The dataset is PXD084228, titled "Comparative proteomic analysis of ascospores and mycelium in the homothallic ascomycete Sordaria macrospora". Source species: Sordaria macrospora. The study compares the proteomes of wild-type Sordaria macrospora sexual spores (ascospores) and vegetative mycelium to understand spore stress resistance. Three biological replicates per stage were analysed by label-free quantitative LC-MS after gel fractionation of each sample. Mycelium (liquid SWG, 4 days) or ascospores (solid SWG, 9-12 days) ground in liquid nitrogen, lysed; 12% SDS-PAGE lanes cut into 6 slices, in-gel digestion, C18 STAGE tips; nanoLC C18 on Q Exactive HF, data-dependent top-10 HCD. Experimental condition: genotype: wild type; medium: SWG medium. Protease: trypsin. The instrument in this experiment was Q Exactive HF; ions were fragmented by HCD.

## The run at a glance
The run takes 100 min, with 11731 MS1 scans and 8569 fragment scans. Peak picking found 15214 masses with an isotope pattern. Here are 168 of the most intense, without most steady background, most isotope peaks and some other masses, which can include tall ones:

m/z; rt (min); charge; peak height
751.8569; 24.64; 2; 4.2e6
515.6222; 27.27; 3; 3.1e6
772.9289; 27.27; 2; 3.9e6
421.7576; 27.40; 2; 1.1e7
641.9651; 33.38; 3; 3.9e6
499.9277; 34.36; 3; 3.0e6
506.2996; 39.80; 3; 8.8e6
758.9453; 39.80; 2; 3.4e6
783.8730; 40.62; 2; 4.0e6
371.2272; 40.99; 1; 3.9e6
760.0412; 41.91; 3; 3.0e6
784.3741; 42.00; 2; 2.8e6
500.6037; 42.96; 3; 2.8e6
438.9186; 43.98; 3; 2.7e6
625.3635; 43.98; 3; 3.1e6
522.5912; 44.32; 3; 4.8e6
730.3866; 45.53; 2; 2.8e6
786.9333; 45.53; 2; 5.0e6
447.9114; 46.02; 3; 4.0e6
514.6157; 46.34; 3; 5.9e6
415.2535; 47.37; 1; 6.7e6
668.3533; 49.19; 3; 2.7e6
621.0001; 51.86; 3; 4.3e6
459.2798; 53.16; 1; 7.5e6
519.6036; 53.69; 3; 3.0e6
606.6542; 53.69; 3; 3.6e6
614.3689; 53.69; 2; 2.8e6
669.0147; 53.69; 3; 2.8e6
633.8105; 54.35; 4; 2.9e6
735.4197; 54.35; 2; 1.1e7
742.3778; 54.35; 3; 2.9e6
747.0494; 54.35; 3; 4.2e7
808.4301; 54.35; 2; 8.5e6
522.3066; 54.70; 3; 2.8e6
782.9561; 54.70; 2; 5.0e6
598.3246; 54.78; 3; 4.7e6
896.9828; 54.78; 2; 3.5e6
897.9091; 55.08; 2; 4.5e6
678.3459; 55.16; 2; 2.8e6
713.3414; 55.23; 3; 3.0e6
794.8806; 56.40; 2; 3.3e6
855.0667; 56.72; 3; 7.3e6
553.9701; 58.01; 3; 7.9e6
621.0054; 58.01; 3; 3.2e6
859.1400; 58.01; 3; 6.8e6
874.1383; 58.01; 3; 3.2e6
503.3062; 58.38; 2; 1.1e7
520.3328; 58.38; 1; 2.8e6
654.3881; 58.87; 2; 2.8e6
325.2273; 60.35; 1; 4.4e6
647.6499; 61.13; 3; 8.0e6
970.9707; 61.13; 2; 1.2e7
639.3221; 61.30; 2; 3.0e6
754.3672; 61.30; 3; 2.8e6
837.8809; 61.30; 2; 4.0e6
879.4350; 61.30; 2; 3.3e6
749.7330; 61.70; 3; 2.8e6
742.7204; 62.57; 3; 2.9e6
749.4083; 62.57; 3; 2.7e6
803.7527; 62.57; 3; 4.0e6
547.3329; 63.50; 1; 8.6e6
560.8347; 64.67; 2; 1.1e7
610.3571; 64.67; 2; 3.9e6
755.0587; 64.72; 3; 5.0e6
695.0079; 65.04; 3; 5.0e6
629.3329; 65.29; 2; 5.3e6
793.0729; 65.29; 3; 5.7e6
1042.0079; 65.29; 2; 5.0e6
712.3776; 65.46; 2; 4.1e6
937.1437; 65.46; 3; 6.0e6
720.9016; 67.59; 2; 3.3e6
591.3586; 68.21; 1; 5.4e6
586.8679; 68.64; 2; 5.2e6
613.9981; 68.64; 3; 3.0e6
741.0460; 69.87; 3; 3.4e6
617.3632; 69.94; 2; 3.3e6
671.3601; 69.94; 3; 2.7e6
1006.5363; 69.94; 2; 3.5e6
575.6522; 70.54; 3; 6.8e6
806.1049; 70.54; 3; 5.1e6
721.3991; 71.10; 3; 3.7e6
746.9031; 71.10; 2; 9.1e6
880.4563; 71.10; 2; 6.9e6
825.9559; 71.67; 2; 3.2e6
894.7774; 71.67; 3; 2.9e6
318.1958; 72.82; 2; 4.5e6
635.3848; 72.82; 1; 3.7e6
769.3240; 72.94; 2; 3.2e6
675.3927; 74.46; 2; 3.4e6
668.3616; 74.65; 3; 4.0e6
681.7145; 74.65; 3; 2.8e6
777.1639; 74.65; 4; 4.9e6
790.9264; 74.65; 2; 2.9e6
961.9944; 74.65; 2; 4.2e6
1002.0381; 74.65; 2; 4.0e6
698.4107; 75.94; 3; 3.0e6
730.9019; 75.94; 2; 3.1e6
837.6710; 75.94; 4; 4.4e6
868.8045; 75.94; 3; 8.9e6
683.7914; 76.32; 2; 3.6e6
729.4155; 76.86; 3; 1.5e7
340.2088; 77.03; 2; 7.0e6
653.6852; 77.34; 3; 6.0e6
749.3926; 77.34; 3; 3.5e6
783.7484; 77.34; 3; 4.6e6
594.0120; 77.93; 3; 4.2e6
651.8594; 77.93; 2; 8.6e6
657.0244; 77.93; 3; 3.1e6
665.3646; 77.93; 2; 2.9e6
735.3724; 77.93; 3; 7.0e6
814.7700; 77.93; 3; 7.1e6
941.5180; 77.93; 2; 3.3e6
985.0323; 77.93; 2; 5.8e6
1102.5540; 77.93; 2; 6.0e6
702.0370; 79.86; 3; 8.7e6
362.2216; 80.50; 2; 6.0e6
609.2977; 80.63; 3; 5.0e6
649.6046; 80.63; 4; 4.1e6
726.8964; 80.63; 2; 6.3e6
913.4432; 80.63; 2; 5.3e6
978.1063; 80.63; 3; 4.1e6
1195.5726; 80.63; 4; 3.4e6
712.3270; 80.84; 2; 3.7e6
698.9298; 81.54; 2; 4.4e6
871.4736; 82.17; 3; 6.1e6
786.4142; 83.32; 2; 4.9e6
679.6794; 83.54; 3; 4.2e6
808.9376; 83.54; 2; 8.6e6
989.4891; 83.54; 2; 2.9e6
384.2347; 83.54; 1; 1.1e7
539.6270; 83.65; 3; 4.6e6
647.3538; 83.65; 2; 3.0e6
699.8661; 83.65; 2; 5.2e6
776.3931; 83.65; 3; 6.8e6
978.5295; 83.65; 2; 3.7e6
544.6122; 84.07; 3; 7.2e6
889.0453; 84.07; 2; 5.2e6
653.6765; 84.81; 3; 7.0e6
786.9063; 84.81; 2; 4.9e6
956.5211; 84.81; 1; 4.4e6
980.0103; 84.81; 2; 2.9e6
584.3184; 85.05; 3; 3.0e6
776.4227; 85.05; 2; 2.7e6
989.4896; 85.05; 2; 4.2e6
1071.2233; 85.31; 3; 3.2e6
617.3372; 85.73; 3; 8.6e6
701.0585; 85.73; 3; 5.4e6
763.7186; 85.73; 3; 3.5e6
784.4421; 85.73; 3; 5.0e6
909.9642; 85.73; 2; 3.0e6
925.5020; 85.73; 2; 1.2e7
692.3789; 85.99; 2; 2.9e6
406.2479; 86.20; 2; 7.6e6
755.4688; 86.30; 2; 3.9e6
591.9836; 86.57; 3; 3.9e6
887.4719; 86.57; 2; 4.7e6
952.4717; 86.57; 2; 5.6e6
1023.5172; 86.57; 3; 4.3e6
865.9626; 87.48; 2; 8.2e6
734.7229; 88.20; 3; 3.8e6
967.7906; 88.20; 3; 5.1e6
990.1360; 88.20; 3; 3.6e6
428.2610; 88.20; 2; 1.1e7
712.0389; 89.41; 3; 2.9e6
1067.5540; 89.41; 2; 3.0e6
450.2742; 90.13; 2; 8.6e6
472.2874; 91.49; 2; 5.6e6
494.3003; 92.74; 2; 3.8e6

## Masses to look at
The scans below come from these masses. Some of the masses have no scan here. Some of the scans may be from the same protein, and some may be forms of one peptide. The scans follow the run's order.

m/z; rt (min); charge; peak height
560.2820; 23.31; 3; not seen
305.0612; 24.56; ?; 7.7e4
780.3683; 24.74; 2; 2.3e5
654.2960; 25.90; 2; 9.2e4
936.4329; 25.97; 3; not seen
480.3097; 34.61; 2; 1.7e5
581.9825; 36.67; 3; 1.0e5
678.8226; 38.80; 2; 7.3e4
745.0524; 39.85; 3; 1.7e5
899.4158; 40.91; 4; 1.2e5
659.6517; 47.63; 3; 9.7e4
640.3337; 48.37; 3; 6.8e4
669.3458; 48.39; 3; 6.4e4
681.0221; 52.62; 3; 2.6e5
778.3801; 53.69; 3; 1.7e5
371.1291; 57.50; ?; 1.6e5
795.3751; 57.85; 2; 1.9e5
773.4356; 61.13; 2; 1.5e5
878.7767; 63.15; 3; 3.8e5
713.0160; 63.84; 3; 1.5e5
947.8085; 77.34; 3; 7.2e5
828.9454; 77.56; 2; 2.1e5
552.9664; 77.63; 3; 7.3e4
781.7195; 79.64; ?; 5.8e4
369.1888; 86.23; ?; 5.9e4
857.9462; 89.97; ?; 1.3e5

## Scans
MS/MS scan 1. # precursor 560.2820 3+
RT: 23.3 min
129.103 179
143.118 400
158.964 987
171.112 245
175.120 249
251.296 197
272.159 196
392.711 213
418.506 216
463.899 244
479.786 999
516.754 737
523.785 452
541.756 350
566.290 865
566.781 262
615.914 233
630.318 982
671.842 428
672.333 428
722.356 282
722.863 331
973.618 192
Matched peaks:
175.12	y_1+
516.75	y_9++
566.29	y_10++
630.32	y_11++
171.11	b_2+
272.16	b_3+
143.12	a_2+
Proposed sequence: GLTM(ox)QVAVERDETGR via the M+1 peak
Probability correct: 0.90
Lower-ranked matches: none

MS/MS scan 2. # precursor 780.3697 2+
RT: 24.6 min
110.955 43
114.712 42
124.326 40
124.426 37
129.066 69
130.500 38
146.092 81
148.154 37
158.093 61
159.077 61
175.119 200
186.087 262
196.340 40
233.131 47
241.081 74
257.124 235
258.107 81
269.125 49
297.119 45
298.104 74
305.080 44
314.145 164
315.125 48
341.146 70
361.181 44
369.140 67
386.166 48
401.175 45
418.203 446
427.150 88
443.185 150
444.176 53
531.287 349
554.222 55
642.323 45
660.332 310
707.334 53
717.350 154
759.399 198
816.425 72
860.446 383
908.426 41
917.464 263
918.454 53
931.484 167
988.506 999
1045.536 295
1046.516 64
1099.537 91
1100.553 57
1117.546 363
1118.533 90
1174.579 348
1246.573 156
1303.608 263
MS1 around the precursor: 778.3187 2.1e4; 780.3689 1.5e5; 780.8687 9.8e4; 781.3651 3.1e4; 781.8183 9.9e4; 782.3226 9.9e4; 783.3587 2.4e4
Matched peaks:
175.12	y_1+
1117.55	y_11+
1246.57	y_12+
1303.61	y_13+
257.12	b_2+
314.15	b_3+
443.19	b_4+
158.09	y_1-NH3+
1099.54	y_11-H2O+
707.33	y_14-H2O++
297.12	b_3-NH3+
Proposed sequence: QQGEPSAASAC(cam)NLAR
Probability correct: 0.90
Lower-ranked matches: none

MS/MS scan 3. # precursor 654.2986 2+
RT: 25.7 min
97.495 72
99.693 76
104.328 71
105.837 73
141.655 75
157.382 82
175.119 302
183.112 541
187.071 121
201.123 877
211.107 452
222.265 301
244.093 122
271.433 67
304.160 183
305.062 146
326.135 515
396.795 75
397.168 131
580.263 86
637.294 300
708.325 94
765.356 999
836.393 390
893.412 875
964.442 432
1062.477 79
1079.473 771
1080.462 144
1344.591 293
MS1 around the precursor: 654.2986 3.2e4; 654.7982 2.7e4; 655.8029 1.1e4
Matched peaks:
175.12	y_1+
304.16	y_2+
580.26	y_4+
637.29	y_5+
708.33	y_6+
765.36	y_7+
836.39	y_8+
893.41	y_9+
964.44	y_10+
1079.47	y_11+
211.11	b_2-H2O+
326.14	b_3-H2O+
397.17	b_4-H2O+
201.12	a_2+
187.07	internal-DA
244.09	internal-DAG
Proposed sequence: EVDAGAGAGFEER
Probability correct: 0.99
Lower-ranked matches: none

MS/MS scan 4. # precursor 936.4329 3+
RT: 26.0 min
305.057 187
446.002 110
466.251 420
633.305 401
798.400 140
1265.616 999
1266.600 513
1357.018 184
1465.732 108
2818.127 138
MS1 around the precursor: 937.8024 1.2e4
Matched peaks:
466.25	y_4+
798.40	y_7+
1265.62	y_11+
633.31	y_11++
1465.73	y_13+
Proposed sequence: N(deam)QNQNQAQDQTASIPQNQGFQPGHR
Probability correct: 0.15
Lower-ranked matches: NQNQN(deam)QAQDQTASIPQNQGFQPGHR, 0.10; NQN(deam)QNQAQDQTASIPQNQGFQPGHR, 0.10; NQNQNQAQDQTASIPQNQGFQPGHR via the M+1 peak, 0.05

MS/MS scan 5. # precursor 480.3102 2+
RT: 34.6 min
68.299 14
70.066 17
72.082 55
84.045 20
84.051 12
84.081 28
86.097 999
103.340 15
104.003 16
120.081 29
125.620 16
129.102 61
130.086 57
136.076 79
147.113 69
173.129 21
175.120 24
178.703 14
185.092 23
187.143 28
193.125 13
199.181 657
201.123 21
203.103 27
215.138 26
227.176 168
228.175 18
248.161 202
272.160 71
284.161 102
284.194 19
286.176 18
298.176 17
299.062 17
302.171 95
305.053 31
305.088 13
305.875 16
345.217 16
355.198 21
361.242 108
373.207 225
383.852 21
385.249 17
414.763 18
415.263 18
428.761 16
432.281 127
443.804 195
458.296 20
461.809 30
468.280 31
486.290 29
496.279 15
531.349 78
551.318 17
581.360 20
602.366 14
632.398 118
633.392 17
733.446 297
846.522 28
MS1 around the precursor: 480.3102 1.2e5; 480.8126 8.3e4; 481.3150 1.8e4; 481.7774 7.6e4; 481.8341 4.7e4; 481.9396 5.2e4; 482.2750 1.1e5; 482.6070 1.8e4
Matched peaks:
147.11	y_1+
248.16	y_2+
361.24	y_3+
432.28	y_4+
531.35	y_5+
632.40	y_6+
733.45	y_7+
846.52	y_8+
227.18	b_2+
129.10	y_1-H2O+
130.09	y_1-NH3+
414.76	y_8-H2O++
581.36	b_6-H2O+
199.18	a_2+
173.13	internal-TV-CO
185.09	internal-TT-H2O
187.14	internal-LT-CO
201.12	internal-TV
203.10	internal-TT
215.14	internal-LT
272.16	internal-TVA
284.16	internal-TTV-H2O
286.18	internal-AIT
302.17	internal-TTV
373.21	internal-TTVA
72.08	immonium V
84.08	immonium K-NH3
86.10	immonium L/I
415.26	y_8-H2O++ M+1
Proposed sequence: LLTTVAITK
Probability correct: 0.99
Lower-ranked matches: none

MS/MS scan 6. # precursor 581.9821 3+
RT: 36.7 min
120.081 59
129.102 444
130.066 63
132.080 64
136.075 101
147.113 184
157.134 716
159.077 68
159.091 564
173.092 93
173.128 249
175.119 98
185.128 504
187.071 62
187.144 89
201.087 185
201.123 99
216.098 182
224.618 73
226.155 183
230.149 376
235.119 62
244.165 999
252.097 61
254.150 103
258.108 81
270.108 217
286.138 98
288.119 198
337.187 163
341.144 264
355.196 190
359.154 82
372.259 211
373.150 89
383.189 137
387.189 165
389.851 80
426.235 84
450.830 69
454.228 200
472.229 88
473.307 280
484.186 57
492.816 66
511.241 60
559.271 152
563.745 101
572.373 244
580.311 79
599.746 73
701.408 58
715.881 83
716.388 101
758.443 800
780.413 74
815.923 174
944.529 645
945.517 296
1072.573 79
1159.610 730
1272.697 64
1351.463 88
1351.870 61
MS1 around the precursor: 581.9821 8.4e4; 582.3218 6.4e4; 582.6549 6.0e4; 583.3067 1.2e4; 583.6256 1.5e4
Matched peaks:
147.11	y_1+
244.17	y_2+
372.26	y_3+
473.31	y_4+
572.37	y_5+
701.41	y_6+
758.44	y_7+
944.53	y_8+
1072.57	y_9+
1159.61	y_10+
580.31	y_10++
1272.70	y_11+
715.88	y_13++
780.41	y_14++
815.92	y_15++
185.13	b_2+
129.10	y_1-H2O+
226.16	y_2-H2O+
454.23	b_5-H2O+
157.13	a_2+
159.08	internal-GT
173.09	internal-AE-CO
173.13	internal-IS-CO
187.07	internal-EG
201.09	internal-AE
201.12	internal-IS
216.10	internal-SQ
230.15	internal-TK
258.11	internal-AEG
270.11	internal-EGT-H2O
286.14	internal-GEV
288.12	internal-EGT
359.15	internal-AEGT
373.15	internal-WGE
387.19	internal-GEVT
159.09	immonium W
716.39	y_13++ M+1
Proposed sequence: IAEGTISQWGEVTKPK
Probability correct: 0.99
Lower-ranked matches: none

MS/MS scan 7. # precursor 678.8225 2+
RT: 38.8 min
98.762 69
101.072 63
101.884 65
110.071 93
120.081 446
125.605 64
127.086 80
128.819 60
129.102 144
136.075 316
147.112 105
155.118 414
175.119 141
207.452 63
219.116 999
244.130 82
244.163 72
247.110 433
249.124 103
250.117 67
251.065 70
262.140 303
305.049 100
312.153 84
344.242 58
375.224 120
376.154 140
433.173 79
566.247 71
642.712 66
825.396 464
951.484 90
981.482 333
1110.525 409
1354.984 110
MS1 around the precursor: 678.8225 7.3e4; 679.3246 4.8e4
Matched peaks:
147.11	y_1+
262.14	y_2+
375.22	y_3+
825.40	y_7+
981.48	y_9+
1110.53	y_10+
247.11	b_2+
376.15	b_3+
433.17	b_4+
129.10	y_1-H2O+
244.13	y_2-H2O+
312.15	b_3-CH4SO+
219.12	a_2+
120.08	immonium F
Proposed sequence: M(ox)VEGVFSSEIDK
Probability correct: 0.99
Lower-ranked matches: none

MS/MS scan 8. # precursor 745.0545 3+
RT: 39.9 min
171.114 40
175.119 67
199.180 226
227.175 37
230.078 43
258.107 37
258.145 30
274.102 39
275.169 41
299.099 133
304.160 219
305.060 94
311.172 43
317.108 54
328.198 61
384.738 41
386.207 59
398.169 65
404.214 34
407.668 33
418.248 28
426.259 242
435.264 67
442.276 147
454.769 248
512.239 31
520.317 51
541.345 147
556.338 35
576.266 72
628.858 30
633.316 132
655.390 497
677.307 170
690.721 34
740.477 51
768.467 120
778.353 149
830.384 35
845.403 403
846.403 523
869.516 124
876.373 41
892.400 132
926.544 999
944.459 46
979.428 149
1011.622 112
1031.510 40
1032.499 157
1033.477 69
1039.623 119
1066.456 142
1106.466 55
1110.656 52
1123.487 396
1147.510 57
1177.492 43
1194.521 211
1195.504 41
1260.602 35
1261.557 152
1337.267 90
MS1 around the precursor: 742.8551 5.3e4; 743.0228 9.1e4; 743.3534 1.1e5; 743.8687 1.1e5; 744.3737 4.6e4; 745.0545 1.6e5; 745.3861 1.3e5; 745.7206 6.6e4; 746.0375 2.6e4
Matched peaks:
275.17	y_2+
404.21	y_3+
576.27	y_5+
677.31	y_6+
778.35	y_7+
892.40	y_8+
979.43	y_9+
1066.46	y_10+
1123.49	y_11+
1194.52	y_12+
442.28	b_4+
541.35	b_5+
655.39	b_6+
328.20	b_6++
768.47	b_7+
384.74	b_7++
869.52	b_8+
435.26	b_8++
926.54	b_9+
1039.62	b_10+
520.32	b_10++
1110.66	b_11+
258.15	y_2-NH3+
386.21	y_3-H2O+
1106.47	y_11-NH3+
1177.49	y_12-NH3+
944.46	y_19-NH3++
426.26	b_8-H2O++
454.77	b_9-H2O++
740.48	a_7+
171.11	internal-GL
258.11	internal-EQ
274.10	internal-TGD
Proposed sequence: RATLVNLTGLAGSSNTTGDEQK
Probability correct: 0.99
Lower-ranked matches: none

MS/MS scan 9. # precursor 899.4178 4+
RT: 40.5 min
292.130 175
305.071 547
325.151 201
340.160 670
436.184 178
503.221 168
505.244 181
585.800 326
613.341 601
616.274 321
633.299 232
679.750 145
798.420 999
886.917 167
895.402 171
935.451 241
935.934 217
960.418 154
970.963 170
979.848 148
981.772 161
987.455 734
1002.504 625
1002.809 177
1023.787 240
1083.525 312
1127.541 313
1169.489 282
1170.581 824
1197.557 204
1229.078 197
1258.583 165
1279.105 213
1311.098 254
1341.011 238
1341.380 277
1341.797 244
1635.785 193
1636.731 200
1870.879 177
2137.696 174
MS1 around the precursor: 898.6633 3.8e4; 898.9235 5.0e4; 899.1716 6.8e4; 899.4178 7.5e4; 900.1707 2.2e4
Matched peaks:
613.34	y_5+
798.42	y_7+
1002.50	y_9+
1170.58	y_11+
585.80	y_11++
1635.79	y_16+
886.92	y_17++
935.45	y_18++
970.96	y_19++
1083.53	y_21++
1229.08	y_24++
505.24	b_5+
633.30	b_6+
325.15	b_4-NH3+
616.27	b_6-NH3+
292.13	internal-YQ
340.16	internal-QPN
503.22	internal-YQPN
Proposed sequence: GNLGYQPNQYGM(ox)SPQAPHGYASSPAGFGQSTLHR via the M+3 peak
Probability correct: 0.70
Lower-ranked matches: GNLGYQPN(deam)QYGM(ox)SPQAPHGYASSPAGFGQSTLHR via the M+2 peak, 0.15

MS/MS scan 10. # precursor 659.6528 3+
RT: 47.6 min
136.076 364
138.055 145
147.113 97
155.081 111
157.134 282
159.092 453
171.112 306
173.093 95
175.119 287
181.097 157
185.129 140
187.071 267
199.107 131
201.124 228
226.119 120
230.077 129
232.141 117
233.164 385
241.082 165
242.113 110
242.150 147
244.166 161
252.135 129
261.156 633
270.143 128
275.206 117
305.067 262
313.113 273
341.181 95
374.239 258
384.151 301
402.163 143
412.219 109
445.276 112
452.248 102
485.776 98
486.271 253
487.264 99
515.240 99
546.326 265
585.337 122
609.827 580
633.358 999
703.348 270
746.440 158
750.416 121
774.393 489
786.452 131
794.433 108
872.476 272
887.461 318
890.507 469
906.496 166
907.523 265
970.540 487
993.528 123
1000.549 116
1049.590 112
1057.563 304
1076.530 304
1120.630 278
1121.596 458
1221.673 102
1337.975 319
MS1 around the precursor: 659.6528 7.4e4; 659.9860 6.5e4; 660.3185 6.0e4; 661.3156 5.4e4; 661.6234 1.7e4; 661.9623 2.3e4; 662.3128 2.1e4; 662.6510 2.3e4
Matched peaks:
147.11	y_1+
261.16	y_3+
374.24	y_4+
445.28	y_5+
546.33	y_6+
633.36	y_7+
746.44	y_8+
230.08	b_2+
402.16	b_4+
313.11	b_3-H2O+
384.15	b_4-H2O+
242.15	internal-ALG
Proposed sequence: NDTALQEEGEGSLSTALGGK
Probability correct: 0.99
Lower-ranked matches: none

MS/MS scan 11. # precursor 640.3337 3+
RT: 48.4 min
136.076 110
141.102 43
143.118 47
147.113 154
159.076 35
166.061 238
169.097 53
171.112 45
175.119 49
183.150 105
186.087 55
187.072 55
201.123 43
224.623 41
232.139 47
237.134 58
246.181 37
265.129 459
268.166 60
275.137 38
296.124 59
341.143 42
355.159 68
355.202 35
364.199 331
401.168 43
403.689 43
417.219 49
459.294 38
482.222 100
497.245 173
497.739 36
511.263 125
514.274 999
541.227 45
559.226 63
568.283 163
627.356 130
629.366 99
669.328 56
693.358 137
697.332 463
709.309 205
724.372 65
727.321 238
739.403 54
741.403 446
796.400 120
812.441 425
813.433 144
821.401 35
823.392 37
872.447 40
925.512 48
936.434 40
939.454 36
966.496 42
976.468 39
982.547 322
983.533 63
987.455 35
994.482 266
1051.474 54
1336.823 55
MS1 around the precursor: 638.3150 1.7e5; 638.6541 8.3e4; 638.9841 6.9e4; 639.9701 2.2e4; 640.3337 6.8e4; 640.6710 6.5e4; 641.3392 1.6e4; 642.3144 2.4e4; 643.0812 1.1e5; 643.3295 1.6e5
Matched peaks:
175.12	y_1+
417.22	y_3+
514.27	y_4+
627.36	y_5+
741.40	y_6+
812.44	y_7+
925.51	y_8+
982.55	y_9+
169.10	b_2+
482.22	b_5+
727.32	b_8+
994.48	b_11+
497.25	y_4-NH3+
724.37	y_6-NH3+
709.31	b_8-H2O+
976.47	b_11-H2O+
141.10	a_2+
143.12	internal-IG-CO
159.08	internal-SA
171.11	internal-IG
186.09	internal-AN
268.17	internal-PIG
401.17	internal-PSES
Proposed sequence: PAPSESASPIGIANLPNQR
Probability correct: 0.99
Lower-ranked matches: none

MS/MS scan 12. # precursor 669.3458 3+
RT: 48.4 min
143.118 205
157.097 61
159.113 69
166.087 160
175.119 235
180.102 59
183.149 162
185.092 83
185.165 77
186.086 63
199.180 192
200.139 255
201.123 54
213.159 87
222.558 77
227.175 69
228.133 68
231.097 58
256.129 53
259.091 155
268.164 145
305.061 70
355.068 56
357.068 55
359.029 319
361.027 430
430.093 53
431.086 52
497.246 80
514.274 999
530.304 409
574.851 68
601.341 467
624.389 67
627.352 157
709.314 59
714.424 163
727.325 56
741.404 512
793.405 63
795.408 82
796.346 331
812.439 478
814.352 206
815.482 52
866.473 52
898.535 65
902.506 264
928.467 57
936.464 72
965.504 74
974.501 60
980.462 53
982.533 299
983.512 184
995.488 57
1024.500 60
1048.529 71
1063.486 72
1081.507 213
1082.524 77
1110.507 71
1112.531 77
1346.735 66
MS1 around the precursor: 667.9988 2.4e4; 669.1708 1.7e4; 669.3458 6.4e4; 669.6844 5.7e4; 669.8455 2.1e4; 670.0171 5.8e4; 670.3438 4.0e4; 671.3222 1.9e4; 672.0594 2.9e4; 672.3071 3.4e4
Against scan 11, this peptide measures about 87.04 Da heavier. The peaks in common include that scan's y_1+, y_4+, y_5+, y_6+, y_7+ and y_9+. Moved by the same mass: that scan's b_2+ to 256.13 (b_3+ here), b_8+ to 814.35 (b_9+ here), b_11+ to 1081.51 (b_12+ here).
Matched peaks:
175.12	y_1+
514.27	y_4+
627.35	y_5+
741.40	y_6+
812.44	y_7+
982.53	y_9+
185.09	b_2+
256.13	b_3+
727.33	b_8+
814.35	b_9+
1024.50	b_11+
1081.51	b_12+
497.25	y_4-NH3+
795.41	y_7-NH3+
965.50	y_9-NH3+
709.31	b_8-H2O+
796.35	b_9-H2O+
1063.49	b_12-H2O+
157.10	a_2+
228.13	a_3+
186.09	internal-AN
268.16	internal-PIG
Proposed sequence: SPAPSESASPIGIANLPNQR
Probability correct: 0.99
Lower-ranked matches: none

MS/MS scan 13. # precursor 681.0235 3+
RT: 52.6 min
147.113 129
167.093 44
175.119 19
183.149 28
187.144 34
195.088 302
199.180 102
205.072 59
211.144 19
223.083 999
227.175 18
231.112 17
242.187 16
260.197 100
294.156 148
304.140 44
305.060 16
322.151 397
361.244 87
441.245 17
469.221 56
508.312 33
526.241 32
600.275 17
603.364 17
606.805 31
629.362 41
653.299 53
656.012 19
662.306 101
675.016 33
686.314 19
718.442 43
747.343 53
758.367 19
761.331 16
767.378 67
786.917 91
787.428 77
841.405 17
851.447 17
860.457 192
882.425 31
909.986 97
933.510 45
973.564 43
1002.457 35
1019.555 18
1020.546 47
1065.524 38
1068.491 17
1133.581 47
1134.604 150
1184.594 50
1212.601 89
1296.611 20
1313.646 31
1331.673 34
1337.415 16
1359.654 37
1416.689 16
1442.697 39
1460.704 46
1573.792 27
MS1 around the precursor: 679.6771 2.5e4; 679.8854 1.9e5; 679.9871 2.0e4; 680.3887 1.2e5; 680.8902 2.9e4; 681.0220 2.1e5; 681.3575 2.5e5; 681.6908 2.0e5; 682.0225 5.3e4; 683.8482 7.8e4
Matched peaks:
147.11	y_1+
260.20	y_2+
361.24	y_3+
508.31	y_4+
718.44	y_6+
973.56	y_9+
629.36	y_11++
786.92	y_14++
860.46	y_15++
909.99	y_16++
223.08	b_2+
322.15	b_3+
469.22	b_4+
526.24	b_5+
1068.49	b_9+
662.31	b_12++
767.38	b_14++
242.19	y_2-H2O+
851.45	y_15-H2O++
205.07	b_2-H2O+
304.14	b_3-H2O+
653.30	b_12-H2O++
758.37	b_14-H2O++
882.43	b_16-H2O++
195.09	a_2+
294.16	a_3+
675.02	p-H2O+++
183.15	internal-PL-CO
211.14	internal-PL
Proposed sequence: (fo)-GHVFGEEQRPGTPLFTIK
Probability correct: 0.85
Lower-ranked matches: none

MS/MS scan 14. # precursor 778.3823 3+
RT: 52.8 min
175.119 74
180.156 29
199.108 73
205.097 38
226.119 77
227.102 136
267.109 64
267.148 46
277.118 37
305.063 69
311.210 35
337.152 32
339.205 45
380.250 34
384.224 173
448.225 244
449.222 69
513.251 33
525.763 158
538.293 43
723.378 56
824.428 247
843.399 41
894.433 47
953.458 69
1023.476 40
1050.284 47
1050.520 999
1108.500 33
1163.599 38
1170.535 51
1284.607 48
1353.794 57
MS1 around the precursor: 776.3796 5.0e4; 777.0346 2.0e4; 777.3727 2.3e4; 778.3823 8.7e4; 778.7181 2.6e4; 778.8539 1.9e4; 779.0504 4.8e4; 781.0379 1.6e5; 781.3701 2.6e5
Matched peaks:
175.12	y_1+
538.29	y_4+
723.38	y_6+
824.43	y_7+
953.46	y_8+
1050.52	y_9+
525.76	y_9++
1163.60	y_10+
267.11	b_2+
894.43	b_8+
1170.54	b_10+
1023.48	b_9-H2O+
199.11	internal-PE-CO
227.10	internal-PE
277.12	internal-FE
Proposed sequence: EHGDKVDIFEIPETGQYTVR
Probability correct: 0.90
Lower-ranked matches: none

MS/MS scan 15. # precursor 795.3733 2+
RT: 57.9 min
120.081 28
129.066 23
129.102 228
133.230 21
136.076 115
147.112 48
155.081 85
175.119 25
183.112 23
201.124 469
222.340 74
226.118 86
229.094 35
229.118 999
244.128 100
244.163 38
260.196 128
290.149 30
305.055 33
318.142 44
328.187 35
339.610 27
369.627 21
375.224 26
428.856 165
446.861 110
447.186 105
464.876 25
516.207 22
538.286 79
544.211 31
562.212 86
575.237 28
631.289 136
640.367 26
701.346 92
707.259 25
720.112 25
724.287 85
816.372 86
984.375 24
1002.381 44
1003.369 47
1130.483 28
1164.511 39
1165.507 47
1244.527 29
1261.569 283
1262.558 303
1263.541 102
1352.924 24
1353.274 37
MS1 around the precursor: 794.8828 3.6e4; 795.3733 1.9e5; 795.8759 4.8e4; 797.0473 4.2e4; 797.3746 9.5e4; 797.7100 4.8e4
Matched peaks:
260.20	y_2+
375.22	y_3+
538.29	y_4+
701.35	y_5+
816.37	y_6+
1165.51	y_9+
1262.56	y_10+
229.12	b_2+
328.19	b_3+
201.12	a_2+
155.08	internal-PG
244.13	internal-DK
447.19	internal-PGYE
562.21	internal-PGYEN(deam)
136.08	immonium Y
Proposed sequence: VEVPGYEN(deam)YYDKL
Probability correct: 0.90
Lower-ranked matches: VEVPGYENYYDKL via the M+1 peak, 0.10

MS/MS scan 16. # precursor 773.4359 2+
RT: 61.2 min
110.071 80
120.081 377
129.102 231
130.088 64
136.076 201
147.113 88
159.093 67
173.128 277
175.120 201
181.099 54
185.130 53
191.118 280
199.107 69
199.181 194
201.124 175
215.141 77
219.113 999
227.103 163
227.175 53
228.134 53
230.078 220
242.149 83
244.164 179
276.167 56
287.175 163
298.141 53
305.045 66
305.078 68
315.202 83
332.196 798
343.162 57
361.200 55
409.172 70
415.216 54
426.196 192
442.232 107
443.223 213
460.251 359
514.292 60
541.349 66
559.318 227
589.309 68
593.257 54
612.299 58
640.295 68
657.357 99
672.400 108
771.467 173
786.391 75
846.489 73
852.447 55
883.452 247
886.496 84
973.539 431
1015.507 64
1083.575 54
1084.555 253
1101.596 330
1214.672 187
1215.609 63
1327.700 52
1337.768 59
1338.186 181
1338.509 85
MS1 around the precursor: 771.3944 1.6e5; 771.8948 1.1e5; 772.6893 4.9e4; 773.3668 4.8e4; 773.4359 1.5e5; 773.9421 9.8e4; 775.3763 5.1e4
Matched peaks:
147.11	y_1+
460.25	y_4+
559.32	y_5+
672.40	y_6+
771.47	y_7+
886.50	y_8+
973.54	y_9+
1101.60	y_10+
219.11	b_2+
332.20	b_3+
1214.67	b_11+
129.10	y_1-H2O+
130.09	y_1-NH3+
443.22	y_4-NH3+
1083.58	y_10-H2O+
1084.56	y_10-NH3+
191.12	a_2+
185.13	internal-AL
199.18	internal-LL-CO
227.18	internal-LL
228.13	internal-VQ
242.15	internal-LQ
415.22	internal-SDVL
120.08	immonium F
Proposed sequence: FALLQSDVLVQGQK
Probability correct: 0.99
Lower-ranked matches: none

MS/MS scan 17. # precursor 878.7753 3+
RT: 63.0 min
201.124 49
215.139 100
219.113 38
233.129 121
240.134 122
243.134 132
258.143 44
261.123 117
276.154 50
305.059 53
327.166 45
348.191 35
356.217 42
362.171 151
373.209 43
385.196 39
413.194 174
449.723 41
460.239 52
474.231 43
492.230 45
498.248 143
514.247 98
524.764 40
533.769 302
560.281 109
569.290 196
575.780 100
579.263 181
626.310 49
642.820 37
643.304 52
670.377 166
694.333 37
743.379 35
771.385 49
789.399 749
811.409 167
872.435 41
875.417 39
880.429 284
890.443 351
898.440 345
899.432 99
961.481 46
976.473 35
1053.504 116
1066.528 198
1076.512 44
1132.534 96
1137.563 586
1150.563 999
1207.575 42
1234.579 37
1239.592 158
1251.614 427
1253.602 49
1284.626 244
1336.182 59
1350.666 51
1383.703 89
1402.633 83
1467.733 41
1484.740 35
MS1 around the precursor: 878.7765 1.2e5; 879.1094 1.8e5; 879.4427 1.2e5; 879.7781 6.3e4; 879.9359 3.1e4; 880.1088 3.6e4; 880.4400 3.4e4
Matched peaks:
276.15	y_2+
492.23	y_4+
579.26	y_5+
789.40	y_7+
890.44	y_8+
1053.50	y_9+
1150.56	y_10+
575.78	y_10++
1251.61	y_11+
626.31	y_11++
1350.67	y_12+
413.19	b_4+
811.41	b_8+
898.44	b_9+
449.72	b_9++
498.25	b_10++
1066.53	b_11+
533.77	b_11++
1137.56	b_12+
569.29	b_12++
1284.63	b_13+
642.82	b_13++
1383.70	b_14+
1484.74	b_15+
258.14	y_2-H2O+
771.39	y_7-H2O+
872.44	y_8-H2O+
1132.53	y_10-H2O+
1234.58	y_11-NH3+
694.33	b_7-H2O+
880.43	b_9-H2O+
524.76	b_11-H2O++
560.28	b_12-H2O++
385.20	a_4+
201.12	internal-TV
219.11	internal-FA
233.13	internal-PY-CO
240.13	internal-PAA
261.12	internal-PY
327.17	internal-SPAA
348.19	internal-FVT
362.17	internal-TPY
514.25	internal-PLSTD
Proposed sequence: GFAHPTTVSPAAFVTPYTPLSTDEK
Probability correct: 0.99
Lower-ranked matches: none
Likely also present: ELLYYDYQPLSPEK, charge 2, m/z 879.44; its peaks: b_2+ 243.13, b_3+ 356.22, y_3+ 373.21, y_4+ 460.24, y_6+ 670.38, y_10+ 1239.59

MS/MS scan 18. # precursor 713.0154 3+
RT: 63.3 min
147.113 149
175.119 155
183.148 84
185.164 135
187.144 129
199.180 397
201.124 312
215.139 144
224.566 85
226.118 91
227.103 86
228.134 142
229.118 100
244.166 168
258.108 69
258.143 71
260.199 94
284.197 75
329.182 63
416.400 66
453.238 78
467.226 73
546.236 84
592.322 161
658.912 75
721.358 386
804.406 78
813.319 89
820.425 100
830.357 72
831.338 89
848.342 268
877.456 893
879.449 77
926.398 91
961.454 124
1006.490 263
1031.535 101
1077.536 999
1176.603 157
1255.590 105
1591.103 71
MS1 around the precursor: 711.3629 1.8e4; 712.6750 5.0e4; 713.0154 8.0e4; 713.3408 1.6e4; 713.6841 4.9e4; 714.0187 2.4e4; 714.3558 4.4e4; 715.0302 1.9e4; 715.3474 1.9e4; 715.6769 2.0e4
Matched peaks:
175.12	y_1+
592.32	y_5+
721.36	y_6+
820.43	y_7+
877.46	y_8+
1006.49	y_9+
1077.54	y_10+
1176.60	y_11+
329.18	b_4+
961.45	b_10+
830.36	b_9-H2O+
831.34	b_9-NH3+
201.12	internal-VE-CO
228.13	internal-NL
229.12	internal-VE
258.11	internal-AEG
284.20	internal-LVA
Proposed sequence: GTGLM(ox)SGNNLVAEGVENFGVR
Probability correct: 0.99
Lower-ranked matches: none

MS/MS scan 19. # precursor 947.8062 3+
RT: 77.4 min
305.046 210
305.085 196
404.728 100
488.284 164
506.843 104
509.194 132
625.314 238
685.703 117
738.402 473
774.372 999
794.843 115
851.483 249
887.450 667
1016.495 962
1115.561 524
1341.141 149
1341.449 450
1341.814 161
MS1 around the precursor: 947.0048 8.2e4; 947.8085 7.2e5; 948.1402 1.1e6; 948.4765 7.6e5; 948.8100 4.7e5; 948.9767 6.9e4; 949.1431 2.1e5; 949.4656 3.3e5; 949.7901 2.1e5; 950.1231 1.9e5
Matched peaks:
488.28	y_4+
774.37	y_7+
887.45	y_8+
1016.50	y_9+
1115.56	y_10+
625.31	b_6+
738.40	b_7+
851.48	b_8+
Proposed sequence: APVVEEIITSGSGTAENAVELGNDEIAR
Probability correct: 0.90
Lower-ranked matches: none

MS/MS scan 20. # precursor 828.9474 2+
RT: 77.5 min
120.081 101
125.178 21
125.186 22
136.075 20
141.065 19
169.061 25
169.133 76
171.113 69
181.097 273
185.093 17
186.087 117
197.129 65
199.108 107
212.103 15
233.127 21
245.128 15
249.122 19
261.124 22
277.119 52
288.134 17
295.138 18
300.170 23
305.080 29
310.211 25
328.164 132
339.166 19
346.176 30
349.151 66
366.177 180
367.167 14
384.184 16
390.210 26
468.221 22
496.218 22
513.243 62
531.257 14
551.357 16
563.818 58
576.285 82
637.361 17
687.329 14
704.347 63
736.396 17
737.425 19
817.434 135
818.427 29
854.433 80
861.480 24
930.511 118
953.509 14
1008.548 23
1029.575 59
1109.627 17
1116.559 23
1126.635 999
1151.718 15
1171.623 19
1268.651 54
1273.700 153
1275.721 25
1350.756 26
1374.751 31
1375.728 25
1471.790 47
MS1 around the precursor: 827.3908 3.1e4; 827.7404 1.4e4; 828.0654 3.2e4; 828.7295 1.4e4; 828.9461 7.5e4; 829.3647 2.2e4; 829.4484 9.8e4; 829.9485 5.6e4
Matched peaks:
390.21	y_4+
576.29	y_5+
704.35	y_6+
817.43	y_7+
930.51	y_8+
1029.58	y_9+
1126.64	y_10+
563.82	y_10++
1273.70	y_11+
637.36	y_11++
1374.75	y_12+
1471.79	y_13+
736.40	y_13++
186.09	b_2+
384.18	b_4+
531.26	b_5+
687.33	y_6-NH3+
1109.63	y_10-NH3+
169.06	b_2-NH3+
366.18	b_4-H2O+
367.17	b_4-NH3+
513.24	b_5-H2O+
169.13	internal-PV-CO
171.11	internal-PT-CO
181.10	internal-PT-H2O
197.13	internal-PV
199.11	internal-PT
212.10	internal-NP
245.13	internal-FP
249.12	internal-TF
288.13	internal-WT
310.21	internal-PVI
328.16	internal-PTF-H2O
346.18	internal-PTF
551.36	internal-PVILQ
120.08	immonium F
Proposed sequence: ANPTFPVILQWTGGR
Probability correct: 0.99
Lower-ranked matches: none

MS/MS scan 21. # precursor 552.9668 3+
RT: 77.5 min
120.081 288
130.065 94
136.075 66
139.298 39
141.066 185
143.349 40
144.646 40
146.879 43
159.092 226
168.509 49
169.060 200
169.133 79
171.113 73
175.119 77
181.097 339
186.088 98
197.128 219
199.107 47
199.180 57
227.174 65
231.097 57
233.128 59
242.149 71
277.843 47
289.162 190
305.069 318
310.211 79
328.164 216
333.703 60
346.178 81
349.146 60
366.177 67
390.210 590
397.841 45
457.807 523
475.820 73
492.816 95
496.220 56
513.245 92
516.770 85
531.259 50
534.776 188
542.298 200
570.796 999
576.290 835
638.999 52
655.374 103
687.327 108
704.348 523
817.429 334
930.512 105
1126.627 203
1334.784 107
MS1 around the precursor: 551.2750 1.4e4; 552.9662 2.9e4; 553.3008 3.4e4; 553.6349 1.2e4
The same neutral mass as scan 20, in a different charge state and at about the same time. The peaks in common include scan 20's b_2+, b_5+, y_4+, y_5+, y_6+, y_7+, y_8+ and y_10+.
Matched peaks:
175.12	y_1+
289.16	y_3+
390.21	y_4+
576.29	y_5+
704.35	y_6+
817.43	y_7+
930.51	y_8+
1126.63	y_10+
186.09	b_2+
531.26	b_5+
687.33	y_6-NH3+
169.06	b_2-NH3+
366.18	b_4-H2O+
513.25	b_5-H2O+
169.13	internal-PV-CO
171.11	internal-PT-CO
181.10	internal-PT-H2O
197.13	internal-PV
199.11	internal-PT
199.18	internal-IL-CO
227.17	internal-IL
242.15	internal-LQ
310.21	internal-PVI
328.16	internal-PTF-H2O
346.18	internal-PTF
542.30	internal-PTFPV
120.08	immonium F
159.09	immonium W
Proposed sequence: ANPTFPVILQWTGGR
Probability correct: 0.99
Lower-ranked matches: none

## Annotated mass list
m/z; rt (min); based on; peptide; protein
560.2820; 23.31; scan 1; GLTM(ox)QVAVERDETGR via the M+1 peak; Fatty acid synthase subunit beta (A0A8S8ZKQ6)
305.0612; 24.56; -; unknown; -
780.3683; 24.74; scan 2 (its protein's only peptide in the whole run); QQGEPSAASAC(cam)NLAR; Uncharacterized protein (A0A8S8ZVR5) (rests on one peptide)
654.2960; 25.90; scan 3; EVDAGAGAGFEER; 26S proteasome regulatory subunit RPN2 (A0A8S8ZDR2)
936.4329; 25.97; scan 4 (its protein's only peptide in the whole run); N(deam)QNQNQAQDQTASIPQNQGFQPGHR (only a guess); RNB domain-containing protein (A0A8S8ZWR5), if the peptide is right (rests on one peptide)
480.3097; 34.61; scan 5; LLTTVAITK; Curved DNA-binding protein (A0A8S8ZYR5)
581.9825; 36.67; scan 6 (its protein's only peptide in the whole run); IAEGTISQWGEVTKPK; RNA polymerase II degradation factor 1 (A0A8S9A1L1) (rests on one peptide)
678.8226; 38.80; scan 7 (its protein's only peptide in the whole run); M(ox)VEGVFSSEIDK; Importin subunit alpha (A0A8S9A354) (rests on one peptide)
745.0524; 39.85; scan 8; RATLVNLTGLAGSSNTTGDEQK; Fructose-1,6-bisphosphatase (A0A8S8ZIH3)
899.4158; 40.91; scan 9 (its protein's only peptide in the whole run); GNLGYQPNQYGM(ox)SPQAPHGYASSPAGFGQSTLHR via the M+3 peak (uncertain); RNA polymerase II degradation factor 1 (A0A8S9A1L1) (rests on one peptide)
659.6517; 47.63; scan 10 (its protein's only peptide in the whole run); NDTALQEEGEGSLSTALGGK; cysteine--tRNA ligase (A0A8S8ZV43) (rests on one peptide)
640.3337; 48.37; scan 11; PAPSESASPIGIANLPNQR; Septin-type G domain-containing protein (A0A8S9A615)
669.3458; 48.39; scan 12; SPAPSESASPIGIANLPNQR; Septin-type G domain-containing protein (A0A8S9A615)
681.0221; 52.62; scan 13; (fo)-GHVFGEEQRPGTPLFTIK; Elongation factor 2 (A0A8S9A7J5)
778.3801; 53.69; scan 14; EHGDKVDIFEIPETGQYTVR; Fatty acid synthase subunit alpha (A0A8S8ZM27)
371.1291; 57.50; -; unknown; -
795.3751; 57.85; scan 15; VEVPGYEN(deam)YYDKL; Elongation factor 2 (A0A8S9A7J5)
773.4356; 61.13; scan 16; FALLQSDVLVQGQK; Fatty acid synthase subunit beta (A0A8S8ZKQ6)
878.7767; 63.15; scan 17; GFAHPTTVSPAAFVTPYTPLSTDEK; Curved DNA-binding protein (A0A8S8ZYR5)
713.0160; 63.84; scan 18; GTGLM(ox)SGNNLVAEGVENFGVR; Fatty acid synthase subunit alpha (A0A8S8ZM27)
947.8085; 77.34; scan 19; APVVEEIITSGSGTAENAVELGNDEIAR; glutaminase (A0A8S8ZTD2)
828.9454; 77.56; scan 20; ANPTFPVILQWTGGR; Fatty acid synthase subunit beta (A0A8S8ZKQ6)
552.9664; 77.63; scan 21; ANPTFPVILQWTGGR; Fatty acid synthase subunit beta (A0A8S8ZKQ6)
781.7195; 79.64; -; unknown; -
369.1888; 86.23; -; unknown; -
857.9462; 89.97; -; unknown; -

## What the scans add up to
- Scans 1, 16, 20 and 21: 3 peptides of Fatty acid synthase subunit beta (SMACR_00840, A0A8S8ZKQ6). These scans cover residues 734-748, 1173-1186 and 1867-1881 of its 2092 residues.
- Scans 5 and 17: 2 peptides of Curved DNA-binding protein (SMACR_01860, A0A8S8ZYR5). These scans cover residues 74-98 and 340-348 of its 410 residues.
- Scans 6 and 9: 2 peptides of RNA polymerase II degradation factor 1 (SMACR_00817, A0A8S9A1L1). These scans cover residues 98-113 and 772-805 of its 988 residues.
- Scans 11 and 12: 2 peptides of Septin-type G domain-containing protein (SMACR_02641, A0A8S9A615). These scans cover residues 2-21 of its 385 residues.
- Scans 13 and 15: 2 peptides of Elongation factor 2 (SMACR_00852, A0A8S9A7J5). These scans cover residues 753-770 and 832-844 of its 844 residues.
- Scans 14 and 18: 2 peptides of Fatty acid synthase subunit alpha (SMACR_00841, A0A8S8ZM27). These scans cover residues 399-419 and 672-691 of its 1420 residues.